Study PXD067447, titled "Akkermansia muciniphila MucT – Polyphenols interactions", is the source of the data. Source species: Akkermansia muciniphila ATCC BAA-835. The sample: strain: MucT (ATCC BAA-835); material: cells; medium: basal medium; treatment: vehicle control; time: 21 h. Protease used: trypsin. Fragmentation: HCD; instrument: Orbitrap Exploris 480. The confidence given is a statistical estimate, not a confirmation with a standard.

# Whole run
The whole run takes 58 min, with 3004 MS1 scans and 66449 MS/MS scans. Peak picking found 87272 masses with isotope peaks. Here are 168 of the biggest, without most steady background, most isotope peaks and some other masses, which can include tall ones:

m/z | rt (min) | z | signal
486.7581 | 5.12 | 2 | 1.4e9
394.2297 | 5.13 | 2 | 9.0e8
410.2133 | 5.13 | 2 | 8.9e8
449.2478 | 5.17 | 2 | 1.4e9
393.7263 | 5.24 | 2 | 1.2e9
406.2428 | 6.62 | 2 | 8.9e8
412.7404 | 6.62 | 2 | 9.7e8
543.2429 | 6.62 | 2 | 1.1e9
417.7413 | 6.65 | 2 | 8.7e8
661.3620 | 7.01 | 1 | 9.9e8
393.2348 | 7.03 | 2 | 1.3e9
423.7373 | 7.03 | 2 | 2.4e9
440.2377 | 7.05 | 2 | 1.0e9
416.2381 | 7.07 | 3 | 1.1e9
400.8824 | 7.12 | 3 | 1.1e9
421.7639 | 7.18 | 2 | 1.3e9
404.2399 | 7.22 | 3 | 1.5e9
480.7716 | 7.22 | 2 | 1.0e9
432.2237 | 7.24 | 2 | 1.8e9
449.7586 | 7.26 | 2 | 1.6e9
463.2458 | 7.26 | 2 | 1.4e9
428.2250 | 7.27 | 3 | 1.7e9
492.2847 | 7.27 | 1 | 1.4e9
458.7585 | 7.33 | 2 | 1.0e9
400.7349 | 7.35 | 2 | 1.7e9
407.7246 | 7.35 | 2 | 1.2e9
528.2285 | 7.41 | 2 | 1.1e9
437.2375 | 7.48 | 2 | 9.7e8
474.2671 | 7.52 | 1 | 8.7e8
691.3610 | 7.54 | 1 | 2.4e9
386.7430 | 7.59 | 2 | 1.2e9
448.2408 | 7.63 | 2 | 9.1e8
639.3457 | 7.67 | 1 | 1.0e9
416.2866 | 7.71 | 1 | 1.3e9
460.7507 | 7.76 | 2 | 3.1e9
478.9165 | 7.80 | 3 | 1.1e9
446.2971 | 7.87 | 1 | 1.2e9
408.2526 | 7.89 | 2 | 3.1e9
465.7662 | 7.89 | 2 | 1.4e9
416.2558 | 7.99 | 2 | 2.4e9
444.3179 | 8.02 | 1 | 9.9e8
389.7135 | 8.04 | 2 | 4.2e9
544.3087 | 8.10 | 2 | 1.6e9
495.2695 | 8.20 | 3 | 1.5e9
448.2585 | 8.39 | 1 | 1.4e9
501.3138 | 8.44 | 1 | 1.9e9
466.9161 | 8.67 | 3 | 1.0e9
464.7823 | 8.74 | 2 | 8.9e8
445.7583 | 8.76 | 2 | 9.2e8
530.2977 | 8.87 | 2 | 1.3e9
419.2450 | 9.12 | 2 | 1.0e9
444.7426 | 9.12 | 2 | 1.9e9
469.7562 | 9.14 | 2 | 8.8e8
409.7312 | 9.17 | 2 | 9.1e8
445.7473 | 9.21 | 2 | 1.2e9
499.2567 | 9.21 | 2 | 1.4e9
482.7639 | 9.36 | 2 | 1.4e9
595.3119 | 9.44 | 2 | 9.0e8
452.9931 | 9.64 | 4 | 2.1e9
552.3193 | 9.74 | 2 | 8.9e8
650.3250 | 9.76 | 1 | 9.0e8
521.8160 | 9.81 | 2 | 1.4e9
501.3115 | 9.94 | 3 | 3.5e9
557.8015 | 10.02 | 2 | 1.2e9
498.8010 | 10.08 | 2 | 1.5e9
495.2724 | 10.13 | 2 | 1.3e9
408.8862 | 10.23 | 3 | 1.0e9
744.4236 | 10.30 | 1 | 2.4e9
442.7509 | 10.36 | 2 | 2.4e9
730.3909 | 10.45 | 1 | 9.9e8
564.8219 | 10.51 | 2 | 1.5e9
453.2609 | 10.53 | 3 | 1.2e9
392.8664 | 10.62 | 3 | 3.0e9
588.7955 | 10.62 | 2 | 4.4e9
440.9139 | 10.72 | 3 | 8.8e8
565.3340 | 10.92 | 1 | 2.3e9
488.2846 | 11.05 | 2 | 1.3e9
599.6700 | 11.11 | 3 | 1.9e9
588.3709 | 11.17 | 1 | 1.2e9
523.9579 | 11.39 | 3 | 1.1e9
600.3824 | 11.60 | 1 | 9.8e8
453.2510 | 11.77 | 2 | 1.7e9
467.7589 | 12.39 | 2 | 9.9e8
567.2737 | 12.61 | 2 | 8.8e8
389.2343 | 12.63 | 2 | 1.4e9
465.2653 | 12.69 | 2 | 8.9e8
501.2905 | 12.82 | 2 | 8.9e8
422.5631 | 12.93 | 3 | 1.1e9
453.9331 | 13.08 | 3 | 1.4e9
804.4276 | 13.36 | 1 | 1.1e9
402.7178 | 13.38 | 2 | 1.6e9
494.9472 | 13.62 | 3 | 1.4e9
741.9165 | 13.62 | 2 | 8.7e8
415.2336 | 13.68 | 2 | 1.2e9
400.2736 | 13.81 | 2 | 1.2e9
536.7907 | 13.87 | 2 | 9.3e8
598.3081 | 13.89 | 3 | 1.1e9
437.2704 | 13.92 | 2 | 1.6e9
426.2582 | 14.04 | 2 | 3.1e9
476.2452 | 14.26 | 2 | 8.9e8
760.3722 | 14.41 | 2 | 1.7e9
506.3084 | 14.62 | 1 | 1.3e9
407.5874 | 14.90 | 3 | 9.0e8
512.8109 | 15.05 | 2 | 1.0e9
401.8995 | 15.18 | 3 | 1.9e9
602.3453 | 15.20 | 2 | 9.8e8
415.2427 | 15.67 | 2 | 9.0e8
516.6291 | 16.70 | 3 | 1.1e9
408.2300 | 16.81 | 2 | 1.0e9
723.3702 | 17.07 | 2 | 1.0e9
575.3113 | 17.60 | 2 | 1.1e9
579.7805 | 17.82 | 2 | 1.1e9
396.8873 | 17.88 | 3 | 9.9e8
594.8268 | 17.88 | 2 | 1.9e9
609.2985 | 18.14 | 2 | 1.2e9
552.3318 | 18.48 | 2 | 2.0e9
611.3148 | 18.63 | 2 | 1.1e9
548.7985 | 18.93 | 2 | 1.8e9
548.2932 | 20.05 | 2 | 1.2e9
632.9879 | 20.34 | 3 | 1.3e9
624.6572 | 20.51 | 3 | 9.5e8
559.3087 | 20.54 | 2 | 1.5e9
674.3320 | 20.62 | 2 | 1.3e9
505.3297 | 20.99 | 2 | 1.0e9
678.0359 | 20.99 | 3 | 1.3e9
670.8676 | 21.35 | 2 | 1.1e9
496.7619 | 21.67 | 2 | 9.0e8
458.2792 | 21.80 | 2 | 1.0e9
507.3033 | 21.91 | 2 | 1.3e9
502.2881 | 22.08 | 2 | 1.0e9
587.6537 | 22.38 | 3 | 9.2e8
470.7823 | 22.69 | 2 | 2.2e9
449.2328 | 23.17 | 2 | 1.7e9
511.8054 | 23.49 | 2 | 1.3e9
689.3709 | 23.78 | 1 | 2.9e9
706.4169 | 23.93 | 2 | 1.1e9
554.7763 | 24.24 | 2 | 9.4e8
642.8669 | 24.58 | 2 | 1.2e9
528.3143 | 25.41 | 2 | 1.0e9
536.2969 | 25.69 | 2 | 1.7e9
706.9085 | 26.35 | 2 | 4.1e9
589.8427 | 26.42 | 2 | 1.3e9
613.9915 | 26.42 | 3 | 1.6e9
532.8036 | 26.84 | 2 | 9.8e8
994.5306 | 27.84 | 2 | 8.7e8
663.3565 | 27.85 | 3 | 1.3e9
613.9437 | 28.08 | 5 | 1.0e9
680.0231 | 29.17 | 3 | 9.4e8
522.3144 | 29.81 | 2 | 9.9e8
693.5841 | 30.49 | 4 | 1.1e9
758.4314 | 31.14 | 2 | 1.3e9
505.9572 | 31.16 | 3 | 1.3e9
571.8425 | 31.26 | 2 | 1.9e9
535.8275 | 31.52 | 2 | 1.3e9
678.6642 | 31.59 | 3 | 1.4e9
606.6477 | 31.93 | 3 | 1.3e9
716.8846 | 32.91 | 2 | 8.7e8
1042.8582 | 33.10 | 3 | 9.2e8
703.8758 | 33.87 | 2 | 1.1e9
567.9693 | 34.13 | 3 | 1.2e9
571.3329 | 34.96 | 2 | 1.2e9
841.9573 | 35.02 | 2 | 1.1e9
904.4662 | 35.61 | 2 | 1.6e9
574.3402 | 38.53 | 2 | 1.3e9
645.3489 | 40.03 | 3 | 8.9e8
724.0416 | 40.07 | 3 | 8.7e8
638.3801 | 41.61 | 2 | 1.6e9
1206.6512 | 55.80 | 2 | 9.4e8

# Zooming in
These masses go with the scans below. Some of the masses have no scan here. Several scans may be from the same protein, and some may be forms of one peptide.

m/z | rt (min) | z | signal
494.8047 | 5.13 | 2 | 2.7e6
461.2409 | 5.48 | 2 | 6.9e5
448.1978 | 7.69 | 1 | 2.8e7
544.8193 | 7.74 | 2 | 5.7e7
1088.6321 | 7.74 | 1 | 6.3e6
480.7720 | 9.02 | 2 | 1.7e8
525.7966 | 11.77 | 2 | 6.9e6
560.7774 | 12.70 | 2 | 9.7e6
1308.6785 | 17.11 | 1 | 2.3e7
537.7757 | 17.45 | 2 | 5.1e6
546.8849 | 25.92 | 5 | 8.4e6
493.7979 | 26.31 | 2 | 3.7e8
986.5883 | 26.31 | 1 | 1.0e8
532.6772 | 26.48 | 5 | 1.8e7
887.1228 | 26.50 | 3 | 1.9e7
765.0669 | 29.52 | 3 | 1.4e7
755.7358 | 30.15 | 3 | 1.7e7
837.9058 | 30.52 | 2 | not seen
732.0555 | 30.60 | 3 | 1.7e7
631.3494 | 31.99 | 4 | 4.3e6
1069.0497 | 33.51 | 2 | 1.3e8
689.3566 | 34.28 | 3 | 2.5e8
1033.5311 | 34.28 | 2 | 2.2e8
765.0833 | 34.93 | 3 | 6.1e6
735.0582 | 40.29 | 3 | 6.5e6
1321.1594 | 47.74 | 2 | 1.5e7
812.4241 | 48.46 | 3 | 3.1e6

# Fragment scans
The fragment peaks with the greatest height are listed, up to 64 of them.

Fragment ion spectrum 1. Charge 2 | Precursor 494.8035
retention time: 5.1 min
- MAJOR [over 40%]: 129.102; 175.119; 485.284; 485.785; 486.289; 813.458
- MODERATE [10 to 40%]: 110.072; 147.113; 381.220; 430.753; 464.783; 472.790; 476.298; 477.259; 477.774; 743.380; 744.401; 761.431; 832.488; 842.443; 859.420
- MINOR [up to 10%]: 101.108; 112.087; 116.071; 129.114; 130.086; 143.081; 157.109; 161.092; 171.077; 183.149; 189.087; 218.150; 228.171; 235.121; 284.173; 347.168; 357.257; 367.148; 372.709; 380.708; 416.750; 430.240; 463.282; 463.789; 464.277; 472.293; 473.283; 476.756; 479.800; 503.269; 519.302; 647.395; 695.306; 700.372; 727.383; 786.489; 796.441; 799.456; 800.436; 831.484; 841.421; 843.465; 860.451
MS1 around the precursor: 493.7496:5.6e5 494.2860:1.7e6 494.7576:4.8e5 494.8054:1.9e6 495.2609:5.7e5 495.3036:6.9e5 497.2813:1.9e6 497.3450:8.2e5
Matched peaks:
175.119 → y1 +R
519.302 → y4 +STR
647.395 → y5 +K
761.431 → y6 +N
381.220 → y6^2
430.753 → y7^2 +V
228.171 → b2 +KV
157.109 → y1-18
744.401 → y6-17
372.709 → y6-17^2
843.465 → y7-17
101.108 → a1
486.289 → precursor-17^2
473.283 → internal KSTR
112.087 → imm. R-17
129.114 → imm. R
Proposed sequence: KVNKSTRR [99%]
Source protein: Large ribosomal subunit protein uL4 (rplD, B2UMT9)

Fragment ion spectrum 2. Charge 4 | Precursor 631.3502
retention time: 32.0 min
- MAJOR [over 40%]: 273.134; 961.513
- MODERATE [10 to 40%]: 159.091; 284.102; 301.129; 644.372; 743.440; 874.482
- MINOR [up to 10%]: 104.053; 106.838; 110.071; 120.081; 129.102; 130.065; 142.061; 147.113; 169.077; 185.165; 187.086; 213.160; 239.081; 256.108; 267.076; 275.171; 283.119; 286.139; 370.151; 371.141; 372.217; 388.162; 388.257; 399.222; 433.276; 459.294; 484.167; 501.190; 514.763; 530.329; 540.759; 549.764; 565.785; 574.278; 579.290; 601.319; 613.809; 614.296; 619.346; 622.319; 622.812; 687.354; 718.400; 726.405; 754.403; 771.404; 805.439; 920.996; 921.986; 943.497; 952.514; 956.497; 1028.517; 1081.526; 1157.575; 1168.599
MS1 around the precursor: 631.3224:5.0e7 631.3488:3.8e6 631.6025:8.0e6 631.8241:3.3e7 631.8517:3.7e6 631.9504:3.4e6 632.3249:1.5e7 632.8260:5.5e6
Matched peaks:
147.113 → y1 +K
433.276 → y4 +GKT
619.346 → y6 +AD
718.400 → y7 +V
805.439 → y8 +S
952.514 → y9 +F
1168.599 → y11 +SE
920.996 → y18^2
956.497 → y19^2 +A
213.160 → b2 +VL
129.102 → y1-18
601.319 → y6-18
185.165 → a2
120.081 → imm. F
Proposed sequence: VLGDLIAASKVSTVSEFSVADGKTK [75%]; or VLGDLIAGSKVSTISEFSVADGKTK [10%]
Source protein: Large ribosomal subunit protein uL4 (rplD, B2UMT9), if the peptide is right

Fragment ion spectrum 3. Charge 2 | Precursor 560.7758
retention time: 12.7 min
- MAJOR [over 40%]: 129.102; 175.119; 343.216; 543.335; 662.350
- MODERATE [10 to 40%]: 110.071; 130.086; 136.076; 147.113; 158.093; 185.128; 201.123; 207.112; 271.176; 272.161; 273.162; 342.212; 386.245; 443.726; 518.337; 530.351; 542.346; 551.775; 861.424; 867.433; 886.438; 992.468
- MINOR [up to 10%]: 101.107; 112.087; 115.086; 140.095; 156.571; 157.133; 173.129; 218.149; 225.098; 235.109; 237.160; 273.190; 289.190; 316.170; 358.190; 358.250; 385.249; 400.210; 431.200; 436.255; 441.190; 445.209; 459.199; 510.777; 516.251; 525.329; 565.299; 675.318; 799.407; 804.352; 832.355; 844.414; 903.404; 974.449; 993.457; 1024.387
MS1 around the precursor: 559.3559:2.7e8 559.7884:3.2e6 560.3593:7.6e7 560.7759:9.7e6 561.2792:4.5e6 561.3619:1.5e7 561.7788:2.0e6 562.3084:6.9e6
Matched peaks:
147.113 → y1 +K
218.149 → y2 +A
289.190 → y3 +A
436.255 → y4 +F
565.299 → y5 +E
662.350 → y6 +P
799.407 → y7 +H
400.210 → y7^2
886.438 → y8 +S
443.726 → y8^2
235.109 → b2 +AY
459.199 → b4 +SH
832.355 → b7 +PEF
903.404 → b8 +A
974.449 → b9 +A
129.102 → y1-18
130.086 → y1-17
201.123 → y2-17
271.176 → y3-18
272.161 → y3-17
516.251 → y9-18^2
441.190 → b4-18
207.112 → a2
551.775 → precursor-18^2
445.209 → internal PEFA
101.107 → imm. K
110.071 → imm. H
136.076 → imm. Y
Proposed sequence: AYSHPEFAAK [99%]
Source protein: Peptidase M60 domain-containing protein (Amuc_0908, B2UQK5)

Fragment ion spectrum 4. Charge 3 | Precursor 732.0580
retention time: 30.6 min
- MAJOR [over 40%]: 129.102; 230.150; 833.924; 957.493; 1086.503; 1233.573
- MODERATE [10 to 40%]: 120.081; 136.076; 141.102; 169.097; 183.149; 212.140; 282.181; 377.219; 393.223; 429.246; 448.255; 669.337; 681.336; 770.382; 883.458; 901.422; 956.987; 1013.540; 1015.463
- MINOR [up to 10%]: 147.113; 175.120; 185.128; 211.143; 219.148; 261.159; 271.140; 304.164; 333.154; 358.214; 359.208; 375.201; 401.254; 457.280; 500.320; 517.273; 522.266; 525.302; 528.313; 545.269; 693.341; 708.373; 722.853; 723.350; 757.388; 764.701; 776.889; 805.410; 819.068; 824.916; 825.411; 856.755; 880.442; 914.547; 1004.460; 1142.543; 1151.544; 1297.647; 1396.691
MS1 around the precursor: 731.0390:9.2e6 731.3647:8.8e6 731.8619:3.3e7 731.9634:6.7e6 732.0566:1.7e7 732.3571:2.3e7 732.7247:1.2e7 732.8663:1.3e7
Matched peaks:
147.113 → y1 +K
525.302 → y4 +YSK
1297.647 → y11
1396.691 → y12 +V
776.889 → y14^2 +GV
805.410 → y15^2 +G
833.924 → y16^2 +G
883.458 → y17^2 +V
956.987 → y18^2 +F
1013.540 → y19^2 +I
708.373 → y20^3 +P
169.097 → b2 +AP
282.181 → b3 +I
429.246 → b4 +F
528.313 → b5 +V
129.102 → y1-18
824.916 → y16-18^2
825.411 → y16-17^2
141.102 → a2
401.254 → a4
500.320 → a5
271.140 → internal VGGG
304.164 → internal FVG
358.214 → internal PIF
457.280 → internal PIFV
120.081 → imm. F
136.076 → imm. Y
957.493 → y18^2 M+1
Proposed sequence: APIFVGGGVVFGPRPCDYSKK [99%]
Source protein: Large ribosomal subunit protein uL4 (rplD, B2UMT9)

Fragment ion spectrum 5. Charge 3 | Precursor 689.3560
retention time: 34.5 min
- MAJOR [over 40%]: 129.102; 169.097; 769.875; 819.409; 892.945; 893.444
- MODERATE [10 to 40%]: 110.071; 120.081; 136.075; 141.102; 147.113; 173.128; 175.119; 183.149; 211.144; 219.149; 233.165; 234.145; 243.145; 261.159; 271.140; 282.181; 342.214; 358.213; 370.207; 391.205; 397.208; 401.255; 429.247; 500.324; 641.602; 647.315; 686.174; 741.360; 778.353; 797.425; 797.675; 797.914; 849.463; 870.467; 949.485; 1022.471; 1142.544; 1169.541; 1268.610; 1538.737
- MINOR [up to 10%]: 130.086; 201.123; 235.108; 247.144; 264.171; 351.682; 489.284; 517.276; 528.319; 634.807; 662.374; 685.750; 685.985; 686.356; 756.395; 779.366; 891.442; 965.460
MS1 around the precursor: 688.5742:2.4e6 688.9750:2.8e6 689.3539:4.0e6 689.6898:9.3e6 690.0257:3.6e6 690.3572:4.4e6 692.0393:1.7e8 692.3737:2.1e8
Against scan 4, this peptide measures about 128.11 Da lighter. Recurring here: that scan's b2, b3, b4, b5 and y1. Moved by the same mass, divided by the ion's charge: that scan's y11 to 1169.541 (y10 here), y12 to 1268.610 (y11 here), y15^2 to 741.360 (y14^2 here), y16^2 to 769.875 (y15^2 here), y17^2 to 819.409 (y16^2 here).
Matched peaks:
147.113 → y1 +K
234.145 → y2 +S
397.208 → y3 +Y
1022.471 → y9
1169.541 → y10 +F
1268.610 → y11 +V
634.807 → y11^2
741.360 → y14^2 +GGV
1538.737 → y15 +G
769.875 → y15^2
819.409 → y16^2 +V
892.945 → y17^2 +F
949.485 → y18^2 +I
169.097 → b2 +AP
282.181 → b3 +I
429.247 → b4 +F
528.319 → b5 +V
129.102 → y1-18
130.086 → y1-17
264.171 → b3-18
141.102 → a2
401.255 → a4
500.324 → a5
183.149 → internal PI-28
211.144 → internal PI
219.149 → internal FV-28
233.165 → internal IF-28
247.144 → internal FV
261.159 → internal IF
271.140 → internal VGGG
358.213 → internal PIF
120.081 → imm. F
136.075 → imm. Y
893.444 → y17^2 M+1
Proposed sequence: APIFVGGGVVFGPRPCDYSK [99%]
Source protein: Large ribosomal subunit protein uL4 (rplD, B2UMT9)

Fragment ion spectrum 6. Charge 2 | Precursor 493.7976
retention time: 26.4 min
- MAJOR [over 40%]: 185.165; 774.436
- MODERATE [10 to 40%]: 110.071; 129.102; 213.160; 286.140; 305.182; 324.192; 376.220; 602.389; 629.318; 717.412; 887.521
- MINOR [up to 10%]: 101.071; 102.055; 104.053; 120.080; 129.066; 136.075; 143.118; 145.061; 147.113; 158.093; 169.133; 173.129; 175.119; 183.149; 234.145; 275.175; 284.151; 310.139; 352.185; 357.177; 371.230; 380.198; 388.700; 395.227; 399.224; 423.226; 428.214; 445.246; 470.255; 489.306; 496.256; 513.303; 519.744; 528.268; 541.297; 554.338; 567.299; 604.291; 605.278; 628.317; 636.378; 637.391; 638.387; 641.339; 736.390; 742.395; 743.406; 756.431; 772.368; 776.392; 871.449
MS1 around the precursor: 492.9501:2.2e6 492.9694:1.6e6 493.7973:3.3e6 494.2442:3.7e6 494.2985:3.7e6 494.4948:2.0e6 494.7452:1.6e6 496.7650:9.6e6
Matched peaks:
147.113 → y1 +K
234.145 → y2 +S
305.182 → y3 +A
376.220 → y4 +A
489.306 → y5 +I
602.389 → y6 +L
717.412 → y7 +D
774.436 → y8 +G
887.521 → y9 +L
213.160 → b2 +VL
129.102 → y1-18
756.431 → y8-18
185.165 → a2
286.140 → internal LGD
399.224 → internal LGDL
Proposed sequence: VLGDLIAASK [99%]
Source protein: Large ribosomal subunit protein uL4 (rplD, B2UMT9)

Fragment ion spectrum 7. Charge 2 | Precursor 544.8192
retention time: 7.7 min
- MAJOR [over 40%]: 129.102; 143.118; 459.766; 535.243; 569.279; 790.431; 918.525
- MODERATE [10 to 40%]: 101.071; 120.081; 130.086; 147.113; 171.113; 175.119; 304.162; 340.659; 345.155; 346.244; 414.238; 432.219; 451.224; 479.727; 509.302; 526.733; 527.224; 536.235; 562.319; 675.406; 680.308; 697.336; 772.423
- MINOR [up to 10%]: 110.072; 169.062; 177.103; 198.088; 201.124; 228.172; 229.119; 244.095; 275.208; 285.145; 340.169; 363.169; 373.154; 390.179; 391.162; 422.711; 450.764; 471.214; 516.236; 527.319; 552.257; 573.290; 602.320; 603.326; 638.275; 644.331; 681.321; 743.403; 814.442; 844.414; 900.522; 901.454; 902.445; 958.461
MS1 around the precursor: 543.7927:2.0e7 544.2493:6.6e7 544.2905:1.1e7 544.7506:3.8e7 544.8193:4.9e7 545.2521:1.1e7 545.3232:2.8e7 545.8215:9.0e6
Matched peaks:
147.113 → y1 +K
275.208 → y2 +K
346.244 → y3 +A
562.319 → y5 +TD
675.406 → y6 +L
790.431 → y7 +D
918.525 → y8 +K
459.766 → y8^2
509.302 → y9^2 +V
171.113 → b2 +AV
414.238 → b4 +KD
527.319 → b5 +L
743.403 → b7 +TD
129.102 → y1-18
130.086 → y1-17
772.423 → y7-18
900.522 → y8-18
450.764 → y8-18^2
143.118 → a2
Proposed sequence: AVKDLTDAKK [99%]
Source protein: Large ribosomal subunit protein uL4 (rplD, B2UMT9)
Probably mixed in: EGGFQHQER (2+), giving y1 175.119, b3 244.095, y2 304.162, b4 391.162, y3 432.219, y4 569.279, y5 697.336

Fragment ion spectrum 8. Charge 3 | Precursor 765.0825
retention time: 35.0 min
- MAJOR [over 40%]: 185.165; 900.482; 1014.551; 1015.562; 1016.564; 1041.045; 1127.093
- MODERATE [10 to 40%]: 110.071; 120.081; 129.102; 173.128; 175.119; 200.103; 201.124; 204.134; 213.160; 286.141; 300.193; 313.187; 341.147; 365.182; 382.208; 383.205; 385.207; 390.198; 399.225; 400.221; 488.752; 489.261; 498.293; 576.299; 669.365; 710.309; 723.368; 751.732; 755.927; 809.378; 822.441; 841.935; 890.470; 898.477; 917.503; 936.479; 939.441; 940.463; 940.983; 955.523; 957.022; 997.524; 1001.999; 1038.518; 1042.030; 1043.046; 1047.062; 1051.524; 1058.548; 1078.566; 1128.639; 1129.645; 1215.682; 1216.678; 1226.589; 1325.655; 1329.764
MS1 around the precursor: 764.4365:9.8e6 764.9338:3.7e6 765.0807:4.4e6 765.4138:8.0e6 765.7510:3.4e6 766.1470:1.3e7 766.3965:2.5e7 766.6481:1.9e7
Matched peaks:
204.134 → y2 +GK
390.198 → y4 +AD
576.299 → y6 +SV
723.368 → y7 +F
939.441 → y9 +SE
1038.518 → y10 +V
1226.589 → y12 +ST
1325.655 → y13 +V
841.935 → y17^2
898.477 → y18^2 +I
1041.045 → y21^2 +GDL
213.160 → b2 +VL
385.207 → b4 +GD
498.293 → b5 +L
129.102 → y1-18
185.165 → a2
286.141 → internal LGD
399.225 → internal LGDL
120.081 → imm. F
Proposed sequence: VLGDLIAASKVSTVSEFSVADGK [99%]
Source protein: Large ribosomal subunit protein uL4 (rplD, B2UMT9)
Probably mixed in: QALSLPEIQTAISR (2+), giving y1 175.119, b2 200.103, b3 313.187, b4 400.221, y8 917.503, y9 1014.551

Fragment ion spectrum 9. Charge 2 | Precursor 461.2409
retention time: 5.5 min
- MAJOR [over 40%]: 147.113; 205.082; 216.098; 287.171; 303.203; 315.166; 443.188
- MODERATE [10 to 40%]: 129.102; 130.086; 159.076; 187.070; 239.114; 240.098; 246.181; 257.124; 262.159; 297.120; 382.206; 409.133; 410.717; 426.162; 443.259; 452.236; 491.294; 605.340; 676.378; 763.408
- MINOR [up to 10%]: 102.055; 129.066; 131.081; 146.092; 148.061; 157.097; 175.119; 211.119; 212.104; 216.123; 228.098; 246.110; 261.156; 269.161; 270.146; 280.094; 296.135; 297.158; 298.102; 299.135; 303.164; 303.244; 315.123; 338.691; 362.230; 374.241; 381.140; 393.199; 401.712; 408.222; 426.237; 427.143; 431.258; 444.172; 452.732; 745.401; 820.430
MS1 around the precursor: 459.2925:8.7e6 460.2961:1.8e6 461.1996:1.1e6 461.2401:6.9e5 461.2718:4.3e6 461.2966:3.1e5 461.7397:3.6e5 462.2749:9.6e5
Matched peaks:
175.119 → y1 +R
491.294 → y4 +SKT
605.340 → y5 +N
676.378 → y6 +A
338.691 → y6^2
763.408 → y7 +S
382.206 → y7^2
820.430 → y8 +G
410.717 → y8^2
159.076 → b2 +TG
246.110 → b3 +S
745.401 → y7-18
401.712 → y8-18^2
228.098 → b3-18
299.135 → b4-18
131.081 → a2
452.236 → precursor-18^2
452.732 → precursor-17^2
216.098 → internal GSA
Proposed sequence: TGSANSKTR [99%]
Source protein: Large ribosomal subunit protein uL4 (rplD, B2UMT9)

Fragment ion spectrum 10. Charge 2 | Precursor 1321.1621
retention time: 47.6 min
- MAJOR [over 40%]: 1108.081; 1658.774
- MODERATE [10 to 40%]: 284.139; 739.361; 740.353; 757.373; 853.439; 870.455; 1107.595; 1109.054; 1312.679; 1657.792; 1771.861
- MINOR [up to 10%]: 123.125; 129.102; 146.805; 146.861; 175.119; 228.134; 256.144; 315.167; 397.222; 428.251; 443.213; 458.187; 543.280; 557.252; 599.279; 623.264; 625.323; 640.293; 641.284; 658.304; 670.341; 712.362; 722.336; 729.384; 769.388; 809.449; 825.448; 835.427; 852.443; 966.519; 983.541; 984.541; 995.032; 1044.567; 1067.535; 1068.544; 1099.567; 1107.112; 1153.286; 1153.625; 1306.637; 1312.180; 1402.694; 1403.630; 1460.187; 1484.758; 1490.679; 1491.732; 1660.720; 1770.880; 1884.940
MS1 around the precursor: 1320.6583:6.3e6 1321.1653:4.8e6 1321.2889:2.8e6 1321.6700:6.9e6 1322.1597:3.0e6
Matched peaks: -
Proposed sequence: no reliable match
Several fragments fit a peptide of similar m/z: SLNLDDVIIPASGYDEEFSSSLIR (2+), giving y1 175.119, b3 315.167, b4 428.251, b5 543.280, b6 658.304, b7 757.373, y7 809.449, b8 870.455, b9 983.541, y9 1067.535

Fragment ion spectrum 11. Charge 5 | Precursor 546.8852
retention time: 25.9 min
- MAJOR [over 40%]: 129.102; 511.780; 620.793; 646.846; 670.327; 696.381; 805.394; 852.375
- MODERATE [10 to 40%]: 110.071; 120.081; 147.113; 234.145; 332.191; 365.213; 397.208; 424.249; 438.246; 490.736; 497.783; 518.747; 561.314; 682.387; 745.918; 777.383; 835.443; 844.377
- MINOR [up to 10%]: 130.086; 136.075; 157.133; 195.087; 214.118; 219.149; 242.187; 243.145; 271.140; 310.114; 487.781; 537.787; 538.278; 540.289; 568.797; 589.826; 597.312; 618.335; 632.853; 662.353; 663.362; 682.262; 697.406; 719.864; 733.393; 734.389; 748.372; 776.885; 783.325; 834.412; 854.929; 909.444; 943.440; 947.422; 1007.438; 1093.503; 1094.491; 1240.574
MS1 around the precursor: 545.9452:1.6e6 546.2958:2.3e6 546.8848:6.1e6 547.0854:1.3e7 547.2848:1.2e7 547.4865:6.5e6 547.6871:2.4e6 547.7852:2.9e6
Compared with scan 5, this peptide measures about 664.34 Da heavier. Recurring here: that scan's y1, y2 and y3.
Matched peaks:
147.113 → y1 +K
234.145 → y2 +S
397.208 → y3 +Y
518.747 → y8^2
1093.503 → y9 +G
1240.574 → y10 +F
620.793 → y10^2
670.327 → y11^2 +V
719.864 → y12^2 +V
748.372 → y13^2 +G
776.885 → y14^2 +G
805.394 → y15^2 +G
854.929 → y16^2 +V
195.087 → b2 +HG
310.114 → b3 +D
438.246 → b8^2
511.780 → b9^2 +F
561.314 → b10^2 +V
589.826 → b11^2 +G
618.335 → b12^2 +G
646.846 → b13^2 +G
696.381 → b14^2 +V
745.918 → b15^2 +V
129.102 → y1-18
130.086 → y1-17
214.118 → internal VGG
271.140 → internal VGGG
110.071 → imm. H
120.081 → imm. F
136.075 → imm. Y
777.383 → y14^2 M+1
Proposed sequence: HGDKRAPIFVGGGVVFGPRPC(+71.04)DYSK [70%]
Source protein: Large ribosomal subunit protein uL4 (rplD, B2UMT9), if the peptide is right

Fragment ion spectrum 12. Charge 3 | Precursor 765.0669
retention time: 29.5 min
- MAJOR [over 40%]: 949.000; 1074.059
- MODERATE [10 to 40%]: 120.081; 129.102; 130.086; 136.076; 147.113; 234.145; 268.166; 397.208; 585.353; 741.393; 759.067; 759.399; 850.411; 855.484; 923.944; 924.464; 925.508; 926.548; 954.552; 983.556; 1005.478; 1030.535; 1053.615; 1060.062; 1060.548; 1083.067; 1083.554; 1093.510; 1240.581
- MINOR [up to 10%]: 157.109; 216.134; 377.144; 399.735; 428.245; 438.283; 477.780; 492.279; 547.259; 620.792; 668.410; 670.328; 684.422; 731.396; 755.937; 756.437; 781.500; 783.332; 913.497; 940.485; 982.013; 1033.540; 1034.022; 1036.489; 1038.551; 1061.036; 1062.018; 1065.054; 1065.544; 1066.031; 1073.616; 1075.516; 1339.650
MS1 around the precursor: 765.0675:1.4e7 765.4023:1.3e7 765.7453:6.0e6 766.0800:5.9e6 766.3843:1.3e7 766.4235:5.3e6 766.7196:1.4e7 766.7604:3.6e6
Against scan 5, the neutral mass is about 227.13 Da heavier. Shared peaks include scan 5's y1, y2 and y3.
Matched peaks:
147.113 → y1 +K
234.145 → y2 +S
397.208 → y3 +Y
783.332 → y6 +PC(+71.04)D
1036.489 → y8 +PR
1093.510 → y9 +G
547.259 → y9^2
1240.581 → y10 +F
620.792 → y10^2
1339.650 → y11 +V
670.328 → y11^2
1033.540 → y19^2
438.283 → b4
585.353 → b5 +F
684.422 → b6 +V
399.735 → b8^2 +GG
855.484 → b9 +G
428.245 → b9^2
954.552 → b10 +V
477.780 → b10^2
1053.615 → b11 +V
755.937 → b15^2
949.000 → b18^2 +PC(+71.04)D
1030.535 → b19^2 +Y
129.102 → y1-18
130.086 → y1-17
216.134 → y2-18
940.485 → b18-17^2
1065.544 → b20-17^2
759.067 → precursor-18^3
759.399 → precursor-17^3
120.081 → imm. F
136.076 → imm. Y
756.437 → b15^2 M+1
Proposed sequence: RAPIFVGGGVVFGPRPC(+71.04)DYSK [70%]
Source protein: Large ribosomal subunit protein uL4 (rplD, B2UMT9), if the peptide is right

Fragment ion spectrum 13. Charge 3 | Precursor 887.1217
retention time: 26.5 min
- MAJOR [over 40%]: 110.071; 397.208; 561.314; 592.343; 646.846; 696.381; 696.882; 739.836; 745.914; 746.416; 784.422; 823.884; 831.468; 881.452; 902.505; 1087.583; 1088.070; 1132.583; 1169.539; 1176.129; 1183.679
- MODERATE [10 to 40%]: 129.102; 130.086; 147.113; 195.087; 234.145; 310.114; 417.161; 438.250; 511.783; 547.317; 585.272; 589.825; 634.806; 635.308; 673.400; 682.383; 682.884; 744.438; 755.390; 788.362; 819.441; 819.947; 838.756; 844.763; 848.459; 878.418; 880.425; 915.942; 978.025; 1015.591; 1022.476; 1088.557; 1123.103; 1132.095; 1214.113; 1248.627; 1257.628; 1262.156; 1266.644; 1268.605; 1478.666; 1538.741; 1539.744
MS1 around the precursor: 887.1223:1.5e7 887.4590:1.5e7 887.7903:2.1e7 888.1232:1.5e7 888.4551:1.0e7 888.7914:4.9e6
Compared with scan 5, this peptide measures about 593.30 Da heavier. The peaks in common include scan 5's y1, y2, y3, y9, y10, y11, y11^2 and y15.
Matched peaks:
147.113 → y1 +K
234.145 → y2 +S
397.208 → y3 +Y
1022.476 → y9
1169.539 → y10 +F
585.272 → y10^2
1268.605 → y11 +V
634.806 → y11^2
1538.741 → y15
195.087 → b2 +HG
310.114 → b3 +D
438.250 → b8^2
511.783 → b9^2 +F
561.314 → b10^2 +V
589.825 → b11^2 +G
646.846 → b13^2 +GG
696.381 → b14^2 +V
745.914 → b15^2 +V
819.441 → b16^2 +F
129.102 → y1-18
130.086 → y1-17
881.452 → precursor-17^3
110.071 → imm. H
635.308 → y11^2 M+1
696.882 → b14^2 M+1
746.416 → b15^2 M+1
819.947 → b16^2 M+1
1539.744 → y15 M+1
Proposed sequence: HGDKRAPIFVGGGVVFGPRPCDYSK [99%]
Source protein: Large ribosomal subunit protein uL4 (rplD, B2UMT9)
Probably mixed in: TDAEAPHRPSTWEPALASAAEAVKR (3+), giving b4 417.161, y6 673.400, y7 744.438, y8 831.468, y9 902.505, y10 1015.591, y12 1183.679, b13 1478.666

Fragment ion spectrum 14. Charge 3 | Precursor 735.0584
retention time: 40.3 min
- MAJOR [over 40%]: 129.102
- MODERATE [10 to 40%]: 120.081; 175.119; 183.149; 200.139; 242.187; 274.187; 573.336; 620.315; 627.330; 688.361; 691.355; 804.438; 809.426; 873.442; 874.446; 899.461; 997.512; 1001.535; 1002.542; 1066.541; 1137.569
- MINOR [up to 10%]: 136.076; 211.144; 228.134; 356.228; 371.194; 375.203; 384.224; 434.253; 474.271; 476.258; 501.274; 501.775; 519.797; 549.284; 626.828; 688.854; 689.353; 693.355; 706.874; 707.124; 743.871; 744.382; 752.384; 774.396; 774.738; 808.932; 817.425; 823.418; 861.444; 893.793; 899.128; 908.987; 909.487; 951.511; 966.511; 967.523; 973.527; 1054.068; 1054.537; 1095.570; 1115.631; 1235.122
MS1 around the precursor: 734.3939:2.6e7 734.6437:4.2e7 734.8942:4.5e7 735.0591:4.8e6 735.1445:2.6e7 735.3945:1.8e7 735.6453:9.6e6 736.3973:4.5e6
Matched peaks: -
Proposed sequence: unidentified

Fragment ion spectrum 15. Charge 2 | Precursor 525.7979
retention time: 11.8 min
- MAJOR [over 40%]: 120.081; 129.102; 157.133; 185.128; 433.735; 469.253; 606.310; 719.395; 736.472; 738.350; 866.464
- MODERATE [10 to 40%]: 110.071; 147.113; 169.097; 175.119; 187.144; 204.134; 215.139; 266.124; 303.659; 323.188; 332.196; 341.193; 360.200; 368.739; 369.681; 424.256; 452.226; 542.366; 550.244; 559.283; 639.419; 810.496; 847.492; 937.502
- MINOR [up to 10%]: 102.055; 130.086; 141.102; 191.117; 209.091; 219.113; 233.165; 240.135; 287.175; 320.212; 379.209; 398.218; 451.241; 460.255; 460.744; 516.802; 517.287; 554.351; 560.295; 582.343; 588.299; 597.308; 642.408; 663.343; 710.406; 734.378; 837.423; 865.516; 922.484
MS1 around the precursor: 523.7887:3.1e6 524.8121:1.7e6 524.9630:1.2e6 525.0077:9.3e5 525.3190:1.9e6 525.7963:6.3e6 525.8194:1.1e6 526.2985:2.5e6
Matched peaks:
147.113 → y1 +K
204.134 → y2 +G
341.193 → y3 +H
469.253 → y4 +Q
606.310 → y5 +H
303.659 → y5^2
719.395 → y6 +L
360.200 → y6^2
866.464 → y7 +F
433.735 → y7^2
937.502 → y8 +A
185.128 → b2 +IA
332.196 → b3 +F
582.343 → b5 +LH
129.102 → y1-18
130.086 → y1-17
451.241 → y4-18
452.226 → y4-17
460.744 → y8-17^2
157.133 → a2
517.287 → precursor-17^2
191.117 → internal AF-28
219.113 → internal AF
266.124 → internal HQ
379.209 → internal LHQ
398.218 → internal FLH
110.071 → imm. H
120.081 → imm. F
Proposed sequence: IAFLHQHGK [99%]
Source protein: Peptidase M60 domain-containing protein (Amuc_0908, B2UQK5)
Probably mixed in: AIEPPPGIKK (2+), giving y5 542.366, y6 639.419, y7 736.472, y8 865.516

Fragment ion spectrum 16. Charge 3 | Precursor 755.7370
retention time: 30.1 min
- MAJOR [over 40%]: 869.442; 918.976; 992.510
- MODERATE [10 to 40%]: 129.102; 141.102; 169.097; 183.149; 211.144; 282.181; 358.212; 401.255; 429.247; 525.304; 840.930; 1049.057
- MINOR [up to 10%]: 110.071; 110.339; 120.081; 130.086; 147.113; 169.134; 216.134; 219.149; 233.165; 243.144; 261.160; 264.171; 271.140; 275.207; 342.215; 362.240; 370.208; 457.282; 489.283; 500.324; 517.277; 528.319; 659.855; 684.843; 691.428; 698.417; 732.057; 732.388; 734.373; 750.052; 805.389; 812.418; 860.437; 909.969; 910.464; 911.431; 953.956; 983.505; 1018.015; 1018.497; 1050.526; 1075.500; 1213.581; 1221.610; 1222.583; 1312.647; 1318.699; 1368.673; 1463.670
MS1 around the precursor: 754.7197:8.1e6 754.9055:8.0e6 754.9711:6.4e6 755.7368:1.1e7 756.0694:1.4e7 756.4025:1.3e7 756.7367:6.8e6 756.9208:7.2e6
Against scan 4, this peptide measures about 71.04 Da heavier. Shared peaks include that scan's b2, b3, b4, b5, y1 and y4. Shifted by that mass, divided by the ion's charge: scan 4's y11 to 1368.673, y14^2 to 812.418, y15^2 to 840.930, y16^2 to 869.442, y17^2 to 918.976.
Matched peaks:
147.113 → y1 +K
275.207 → y2 +K
362.240 → y3 +S
525.304 → y4 +Y
911.431 → y7 +PC(+71.04)D
1221.610 → y10 +GPR
1368.673 → y11 +F
684.843 → y11^2
734.373 → y12^2 +V
812.418 → y14^2 +GV
840.930 → y15^2 +G
869.442 → y16^2 +G
918.976 → y17^2 +V
992.510 → y18^2 +F
1049.057 → y19^2 +I
732.057 → y20^3 +P
169.097 → b2 +AP
282.181 → b3 +I
429.247 → b4 +F
528.319 → b5 +V
129.102 → y1-18
130.086 → y1-17
860.437 → y16-18^2
909.969 → y17-18^2
910.464 → y17-17^2
983.505 → y18-18^2
264.171 → b3-18
141.102 → a2
401.255 → a4
500.324 → a5
750.052 → precursor-17^3
183.149 → internal PI-28
211.144 → internal PI
216.134 → internal SK
233.165 → internal IF-28
261.160 → internal IF
271.140 → internal VGGG
358.212 → internal PIF
457.282 → internal PIFV
120.081 → imm. F
732.388 → y20^3 M+1
Proposed sequence: APIFVGGGVVFGPRPC(+71.04)DYSKK [70%]
Source protein: Large ribosomal subunit protein uL4 (rplD, B2UMT9), if the peptide is right

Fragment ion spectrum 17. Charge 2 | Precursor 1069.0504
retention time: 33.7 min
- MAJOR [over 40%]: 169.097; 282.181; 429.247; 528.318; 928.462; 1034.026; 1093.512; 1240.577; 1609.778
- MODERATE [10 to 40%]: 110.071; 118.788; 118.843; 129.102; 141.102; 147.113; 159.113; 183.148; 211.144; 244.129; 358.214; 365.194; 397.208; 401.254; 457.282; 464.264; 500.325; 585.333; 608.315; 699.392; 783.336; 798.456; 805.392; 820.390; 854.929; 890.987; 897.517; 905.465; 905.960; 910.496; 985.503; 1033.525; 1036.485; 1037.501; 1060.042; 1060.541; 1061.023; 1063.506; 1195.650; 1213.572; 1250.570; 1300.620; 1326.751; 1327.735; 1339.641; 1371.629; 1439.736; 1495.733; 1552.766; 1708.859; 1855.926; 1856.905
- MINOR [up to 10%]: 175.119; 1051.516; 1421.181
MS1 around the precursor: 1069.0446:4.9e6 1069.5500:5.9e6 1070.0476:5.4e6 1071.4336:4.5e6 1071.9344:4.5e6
Against scan 5, the neutral mass is about 71.04 Da heavier. Recurring here: that scan's b2, b3, b4, b5, y1 and y3. Shifted by that mass, divided by the ion's charge: that scan's y9 to 1093.512, y10 to 1240.577, y11 to 1339.641, y15 to 1609.778, y15^2 to 805.392.
Matched peaks:
147.113 → y1 +K
397.208 → y3 +YS
783.336 → y6 +PC(+71.04)D
1036.485 → y8 +PR
1093.512 → y9 +G
1240.577 → y10 +F
1339.641 → y11 +V
1495.733 → y13 +GV
1552.766 → y14 +G
1609.778 → y15 +G
805.392 → y15^2
1708.859 → y16 +V
854.929 → y16^2
1855.926 → y17 +F
928.462 → y17^2
1033.525 → y19^2 +PI
169.097 → b2 +AP
282.181 → b3 +I
429.247 → b4 +F
528.318 → b5 +V
585.333 → b6 +G
699.392 → b8 +GG
798.456 → b9 +V
897.517 → b10 +V
129.102 → y1-18
141.102 → a2
401.254 → a4
500.325 → a5
1060.042 → precursor-18^2
1060.541 → precursor-17^2
183.148 → internal PI-28
211.144 → internal PI
358.214 → internal PIF
457.282 → internal PIFV
1034.026 → y19^2 M+1
Proposed sequence: APIFVGGGVVFGPRPC(+71.04)DYSK [70%]
Source protein: Large ribosomal subunit protein uL4 (rplD, B2UMT9), if the peptide is right

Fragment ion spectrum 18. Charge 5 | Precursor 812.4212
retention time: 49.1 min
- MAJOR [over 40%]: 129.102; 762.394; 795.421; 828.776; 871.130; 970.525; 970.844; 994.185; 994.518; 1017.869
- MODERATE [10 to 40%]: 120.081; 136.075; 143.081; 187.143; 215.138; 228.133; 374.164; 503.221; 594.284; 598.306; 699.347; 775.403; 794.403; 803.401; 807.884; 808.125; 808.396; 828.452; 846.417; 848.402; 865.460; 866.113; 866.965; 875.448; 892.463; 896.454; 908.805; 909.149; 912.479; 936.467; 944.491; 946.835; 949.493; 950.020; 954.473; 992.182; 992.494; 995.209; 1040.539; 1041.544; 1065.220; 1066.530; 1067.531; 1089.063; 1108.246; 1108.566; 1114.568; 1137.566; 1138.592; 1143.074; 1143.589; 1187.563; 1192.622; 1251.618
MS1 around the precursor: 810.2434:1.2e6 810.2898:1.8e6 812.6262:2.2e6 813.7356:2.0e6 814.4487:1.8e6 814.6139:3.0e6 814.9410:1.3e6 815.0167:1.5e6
Matched peaks:
949.493 → y17^2
1114.568 → y20^2 +SDK
1143.074 → y21^2 +G
762.394 → y21^3
1192.622 → y22^2 +V
795.421 → y22^3
828.452 → y23^3 +V
871.130 → y24^3 +Q
946.835 → y26^3 +NI
970.525 → y27^3 +A
994.185 → y28^3 +A
1017.869 → y29^3 +A
1041.544 → y30^3 +A
1065.220 → y31^3 +A
1108.246 → y32^3 +E
374.164 → b4
1138.592 → b34^3
912.479 → y16-17^2
503.221 → b5-18
1143.589 → b24-18^2
143.081 → internal AA
187.143 → internal TL-28
215.138 → internal TL
228.133 → internal NI
120.081 → imm. F
136.075 → imm. Y
994.518 → y28^3 M+1
Proposed sequence: SANTFTLEAAAAANIQVVGSDKGSQAVHDLIVAYQANRR as its M+1 isotope [40%]; or SANTFTLEAAAAAN(+0.98)IQVVGSDKGSQAVHDLIVAYQANRR [30%]; or SANTFTLEAAAAANIQ(+0.98)VVGSDKGSQAVHDLIVAYQANRR [15%]
Source protein: Large ribosomal subunit protein uL4 (rplD, B2UMT9)

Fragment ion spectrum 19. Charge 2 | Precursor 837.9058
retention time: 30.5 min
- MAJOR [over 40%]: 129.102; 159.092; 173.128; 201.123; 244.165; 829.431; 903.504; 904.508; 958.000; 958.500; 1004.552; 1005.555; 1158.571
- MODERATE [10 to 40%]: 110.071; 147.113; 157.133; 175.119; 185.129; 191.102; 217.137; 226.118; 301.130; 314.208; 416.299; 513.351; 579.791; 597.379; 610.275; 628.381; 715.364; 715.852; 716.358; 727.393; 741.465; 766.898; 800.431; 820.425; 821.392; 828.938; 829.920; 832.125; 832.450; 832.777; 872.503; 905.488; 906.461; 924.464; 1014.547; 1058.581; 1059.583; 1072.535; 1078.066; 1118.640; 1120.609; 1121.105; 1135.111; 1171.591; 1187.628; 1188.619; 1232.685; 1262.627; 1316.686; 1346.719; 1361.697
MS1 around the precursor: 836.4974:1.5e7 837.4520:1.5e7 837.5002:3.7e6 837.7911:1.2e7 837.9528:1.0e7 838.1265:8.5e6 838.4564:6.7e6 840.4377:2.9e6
Matched peaks:
175.119 → y1 +R
924.464 → y8
1158.571 → y10 +PH
579.791 → y10^2
715.852 → y13^2 +SNA
906.461 → y8-18
217.137 → a2
110.071 → imm. H
716.358 → y13^2 M+1
Proposed sequence: MISNAPHSMFDIVGR [90%]
Source protein: Peptidase M60 domain-containing protein (Amuc_0908, B2UQK5)

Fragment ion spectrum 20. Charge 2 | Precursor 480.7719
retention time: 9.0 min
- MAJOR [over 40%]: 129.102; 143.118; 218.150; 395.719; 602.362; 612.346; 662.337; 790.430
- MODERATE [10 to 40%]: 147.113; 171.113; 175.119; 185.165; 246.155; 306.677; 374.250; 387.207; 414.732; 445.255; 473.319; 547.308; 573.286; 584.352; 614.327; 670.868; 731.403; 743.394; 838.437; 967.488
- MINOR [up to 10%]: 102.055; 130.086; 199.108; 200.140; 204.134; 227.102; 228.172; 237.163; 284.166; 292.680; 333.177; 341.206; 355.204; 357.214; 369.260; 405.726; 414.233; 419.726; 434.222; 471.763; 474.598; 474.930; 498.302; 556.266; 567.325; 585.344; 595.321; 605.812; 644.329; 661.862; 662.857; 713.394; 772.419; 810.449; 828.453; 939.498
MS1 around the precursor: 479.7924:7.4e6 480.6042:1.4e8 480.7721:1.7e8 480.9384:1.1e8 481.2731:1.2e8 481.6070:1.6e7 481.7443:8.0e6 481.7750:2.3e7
Against scan 7, this peptide measures about 128.09 Da lighter. Recurring here: scan 7's b2, b4, b7 and y1. Shifted by that mass: that scan's y3 to 218.150 (y2 here), y5 to 434.222 (y4 here), y6 to 547.308 (y5 here), y7 to 662.337 (y6 here), y8 to 790.430 (y7 here).
Matched peaks:
147.113 → y1 +K
218.150 → y2 +A
333.177 → y3 +D
434.222 → y4 +T
547.308 → y5 +L
662.337 → y6 +D
790.430 → y7 +K
395.719 → y7^2
445.255 → y8^2 +V
171.113 → b2 +AV
414.233 → b4 +KD
743.394 → b7 +LTD
129.102 → y1-18
130.086 → y1-17
200.140 → y2-18
644.329 → y6-18
772.419 → y7-18
387.207 → y7-17^2
199.108 → b4-17^2
143.118 → a2
471.763 → precursor-18^2
228.172 → internal VK
357.214 → internal KDL
Proposed sequence: AVKDLTDAK [99%]
Source protein: Large ribosomal subunit protein uL4 (rplD, B2UMT9)

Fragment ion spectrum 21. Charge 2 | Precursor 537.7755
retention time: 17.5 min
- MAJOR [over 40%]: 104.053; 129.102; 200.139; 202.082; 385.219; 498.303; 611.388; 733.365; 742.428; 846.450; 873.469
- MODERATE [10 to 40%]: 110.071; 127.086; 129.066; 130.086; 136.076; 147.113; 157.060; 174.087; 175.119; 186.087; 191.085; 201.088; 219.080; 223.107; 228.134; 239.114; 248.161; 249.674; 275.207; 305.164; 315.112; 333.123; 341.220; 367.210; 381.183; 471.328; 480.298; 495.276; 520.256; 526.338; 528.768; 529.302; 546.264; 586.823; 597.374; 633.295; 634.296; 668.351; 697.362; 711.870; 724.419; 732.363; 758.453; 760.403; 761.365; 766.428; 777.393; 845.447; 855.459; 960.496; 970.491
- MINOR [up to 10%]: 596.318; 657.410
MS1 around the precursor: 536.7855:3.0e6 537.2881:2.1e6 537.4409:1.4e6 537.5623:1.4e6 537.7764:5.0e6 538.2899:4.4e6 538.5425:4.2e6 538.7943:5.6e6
Matched peaks:
147.113 → y1 +K
248.161 → y2 +T
385.219 → y3 +H
498.303 → y4 +L
611.388 → y5 +I
742.428 → y6 +M
873.469 → y7 +M
960.496 → y8 +S
202.082 → b2 +NS
333.123 → b3 +M
129.102 → y1-18
130.086 → y1-17
367.210 → y3-18
480.298 → y4-18
724.419 → y6-18
855.459 → y7-18
315.112 → b3-18
174.087 → a2
528.768 → precursor-18^2
191.085 → internal SM-28
219.080 → internal SM
239.114 → internal HT
495.276 → internal MILH
104.053 → imm. M
110.071 → imm. H
Proposed sequence: NSMMILHTK [99%]
Source protein: Peptidase M60 domain-containing protein (Amuc_0908, B2UQK5)
Probably mixed in: NLLVSGANER (2+), giving y1 175.119, b2 228.134, b3 341.220, y5 546.264, y6 633.295, y7 732.363, y8 845.447

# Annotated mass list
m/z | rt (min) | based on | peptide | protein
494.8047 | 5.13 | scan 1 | KVNKSTRR | rplD
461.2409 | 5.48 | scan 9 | TGSANSKTR | rplD
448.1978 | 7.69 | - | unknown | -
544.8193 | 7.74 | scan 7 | AVKDLTDAKK | rplD
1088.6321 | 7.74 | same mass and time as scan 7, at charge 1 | AVKDLTDAKK | rplD
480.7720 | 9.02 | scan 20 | AVKDLTDAK | rplD
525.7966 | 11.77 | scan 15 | IAFLHQHGK | Peptidase M60 domain-containing protein (B2UQK5)
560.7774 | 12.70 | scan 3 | AYSHPEFAAK | Peptidase M60 domain-containing protein (B2UQK5)
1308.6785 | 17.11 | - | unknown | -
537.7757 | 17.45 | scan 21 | NSMMILHTK | Peptidase M60 domain-containing protein (B2UQK5)
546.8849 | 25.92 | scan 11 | HGDKRAPIFVGGGVVFGPRPC(+71.04)DYSK (uncertain) | rplD, if the peptide is right
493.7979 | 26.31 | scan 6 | VLGDLIAASK | rplD
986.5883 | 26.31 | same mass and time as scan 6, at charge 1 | VLGDLIAASK | rplD
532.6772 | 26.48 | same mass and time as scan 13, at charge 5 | HGDKRAPIFVGGGVVFGPRPCDYSK | rplD
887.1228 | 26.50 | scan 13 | HGDKRAPIFVGGGVVFGPRPCDYSK | rplD
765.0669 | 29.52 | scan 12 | RAPIFVGGGVVFGPRPC(+71.04)DYSK (uncertain) | rplD, if the peptide is right
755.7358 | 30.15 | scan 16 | APIFVGGGVVFGPRPC(+71.04)DYSKK (uncertain) | rplD, if the peptide is right
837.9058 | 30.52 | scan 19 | MISNAPHSMFDIVGR | Peptidase M60 domain-containing protein (B2UQK5)
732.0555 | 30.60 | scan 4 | APIFVGGGVVFGPRPCDYSKK | rplD
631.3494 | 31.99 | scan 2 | VLGDLIAASKVSTVSEFSVADGKTK (uncertain) | rplD, if the peptide is right
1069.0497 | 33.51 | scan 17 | APIFVGGGVVFGPRPC(+71.04)DYSK (uncertain) | rplD, if the peptide is right
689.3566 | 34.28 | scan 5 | APIFVGGGVVFGPRPCDYSK | rplD
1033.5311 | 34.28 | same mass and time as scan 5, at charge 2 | APIFVGGGVVFGPRPCDYSK | rplD
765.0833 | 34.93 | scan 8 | VLGDLIAASKVSTVSEFSVADGK | rplD
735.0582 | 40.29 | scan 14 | unknown | -
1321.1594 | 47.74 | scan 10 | unknown | -
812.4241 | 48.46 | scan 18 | SANTFTLEAAAAANIQVVGSDKGSQAVHDLIVAYQANRR as its M+1 isotope (modification uncertain) | rplD

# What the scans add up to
- Scans 1, 4, 5, 6, 7, 8, 9, 13, 18 and 20: 10 peptides of Large ribosomal subunit protein uL4 (rplD, B2UMT9). These scans cover residues 2-49, 70-102, 108-130 and 137-146 of its 202 residues. Scans 2, 11, 12, 16 and 17 may belong here too.
- Scans 3, 15, 19 and 21: 4 peptides of Peptidase M60 domain-containing protein (Amuc_0908, B2UQK5). These scans cover residues 225-234, 345-368 and 638-646 of its 747 residues.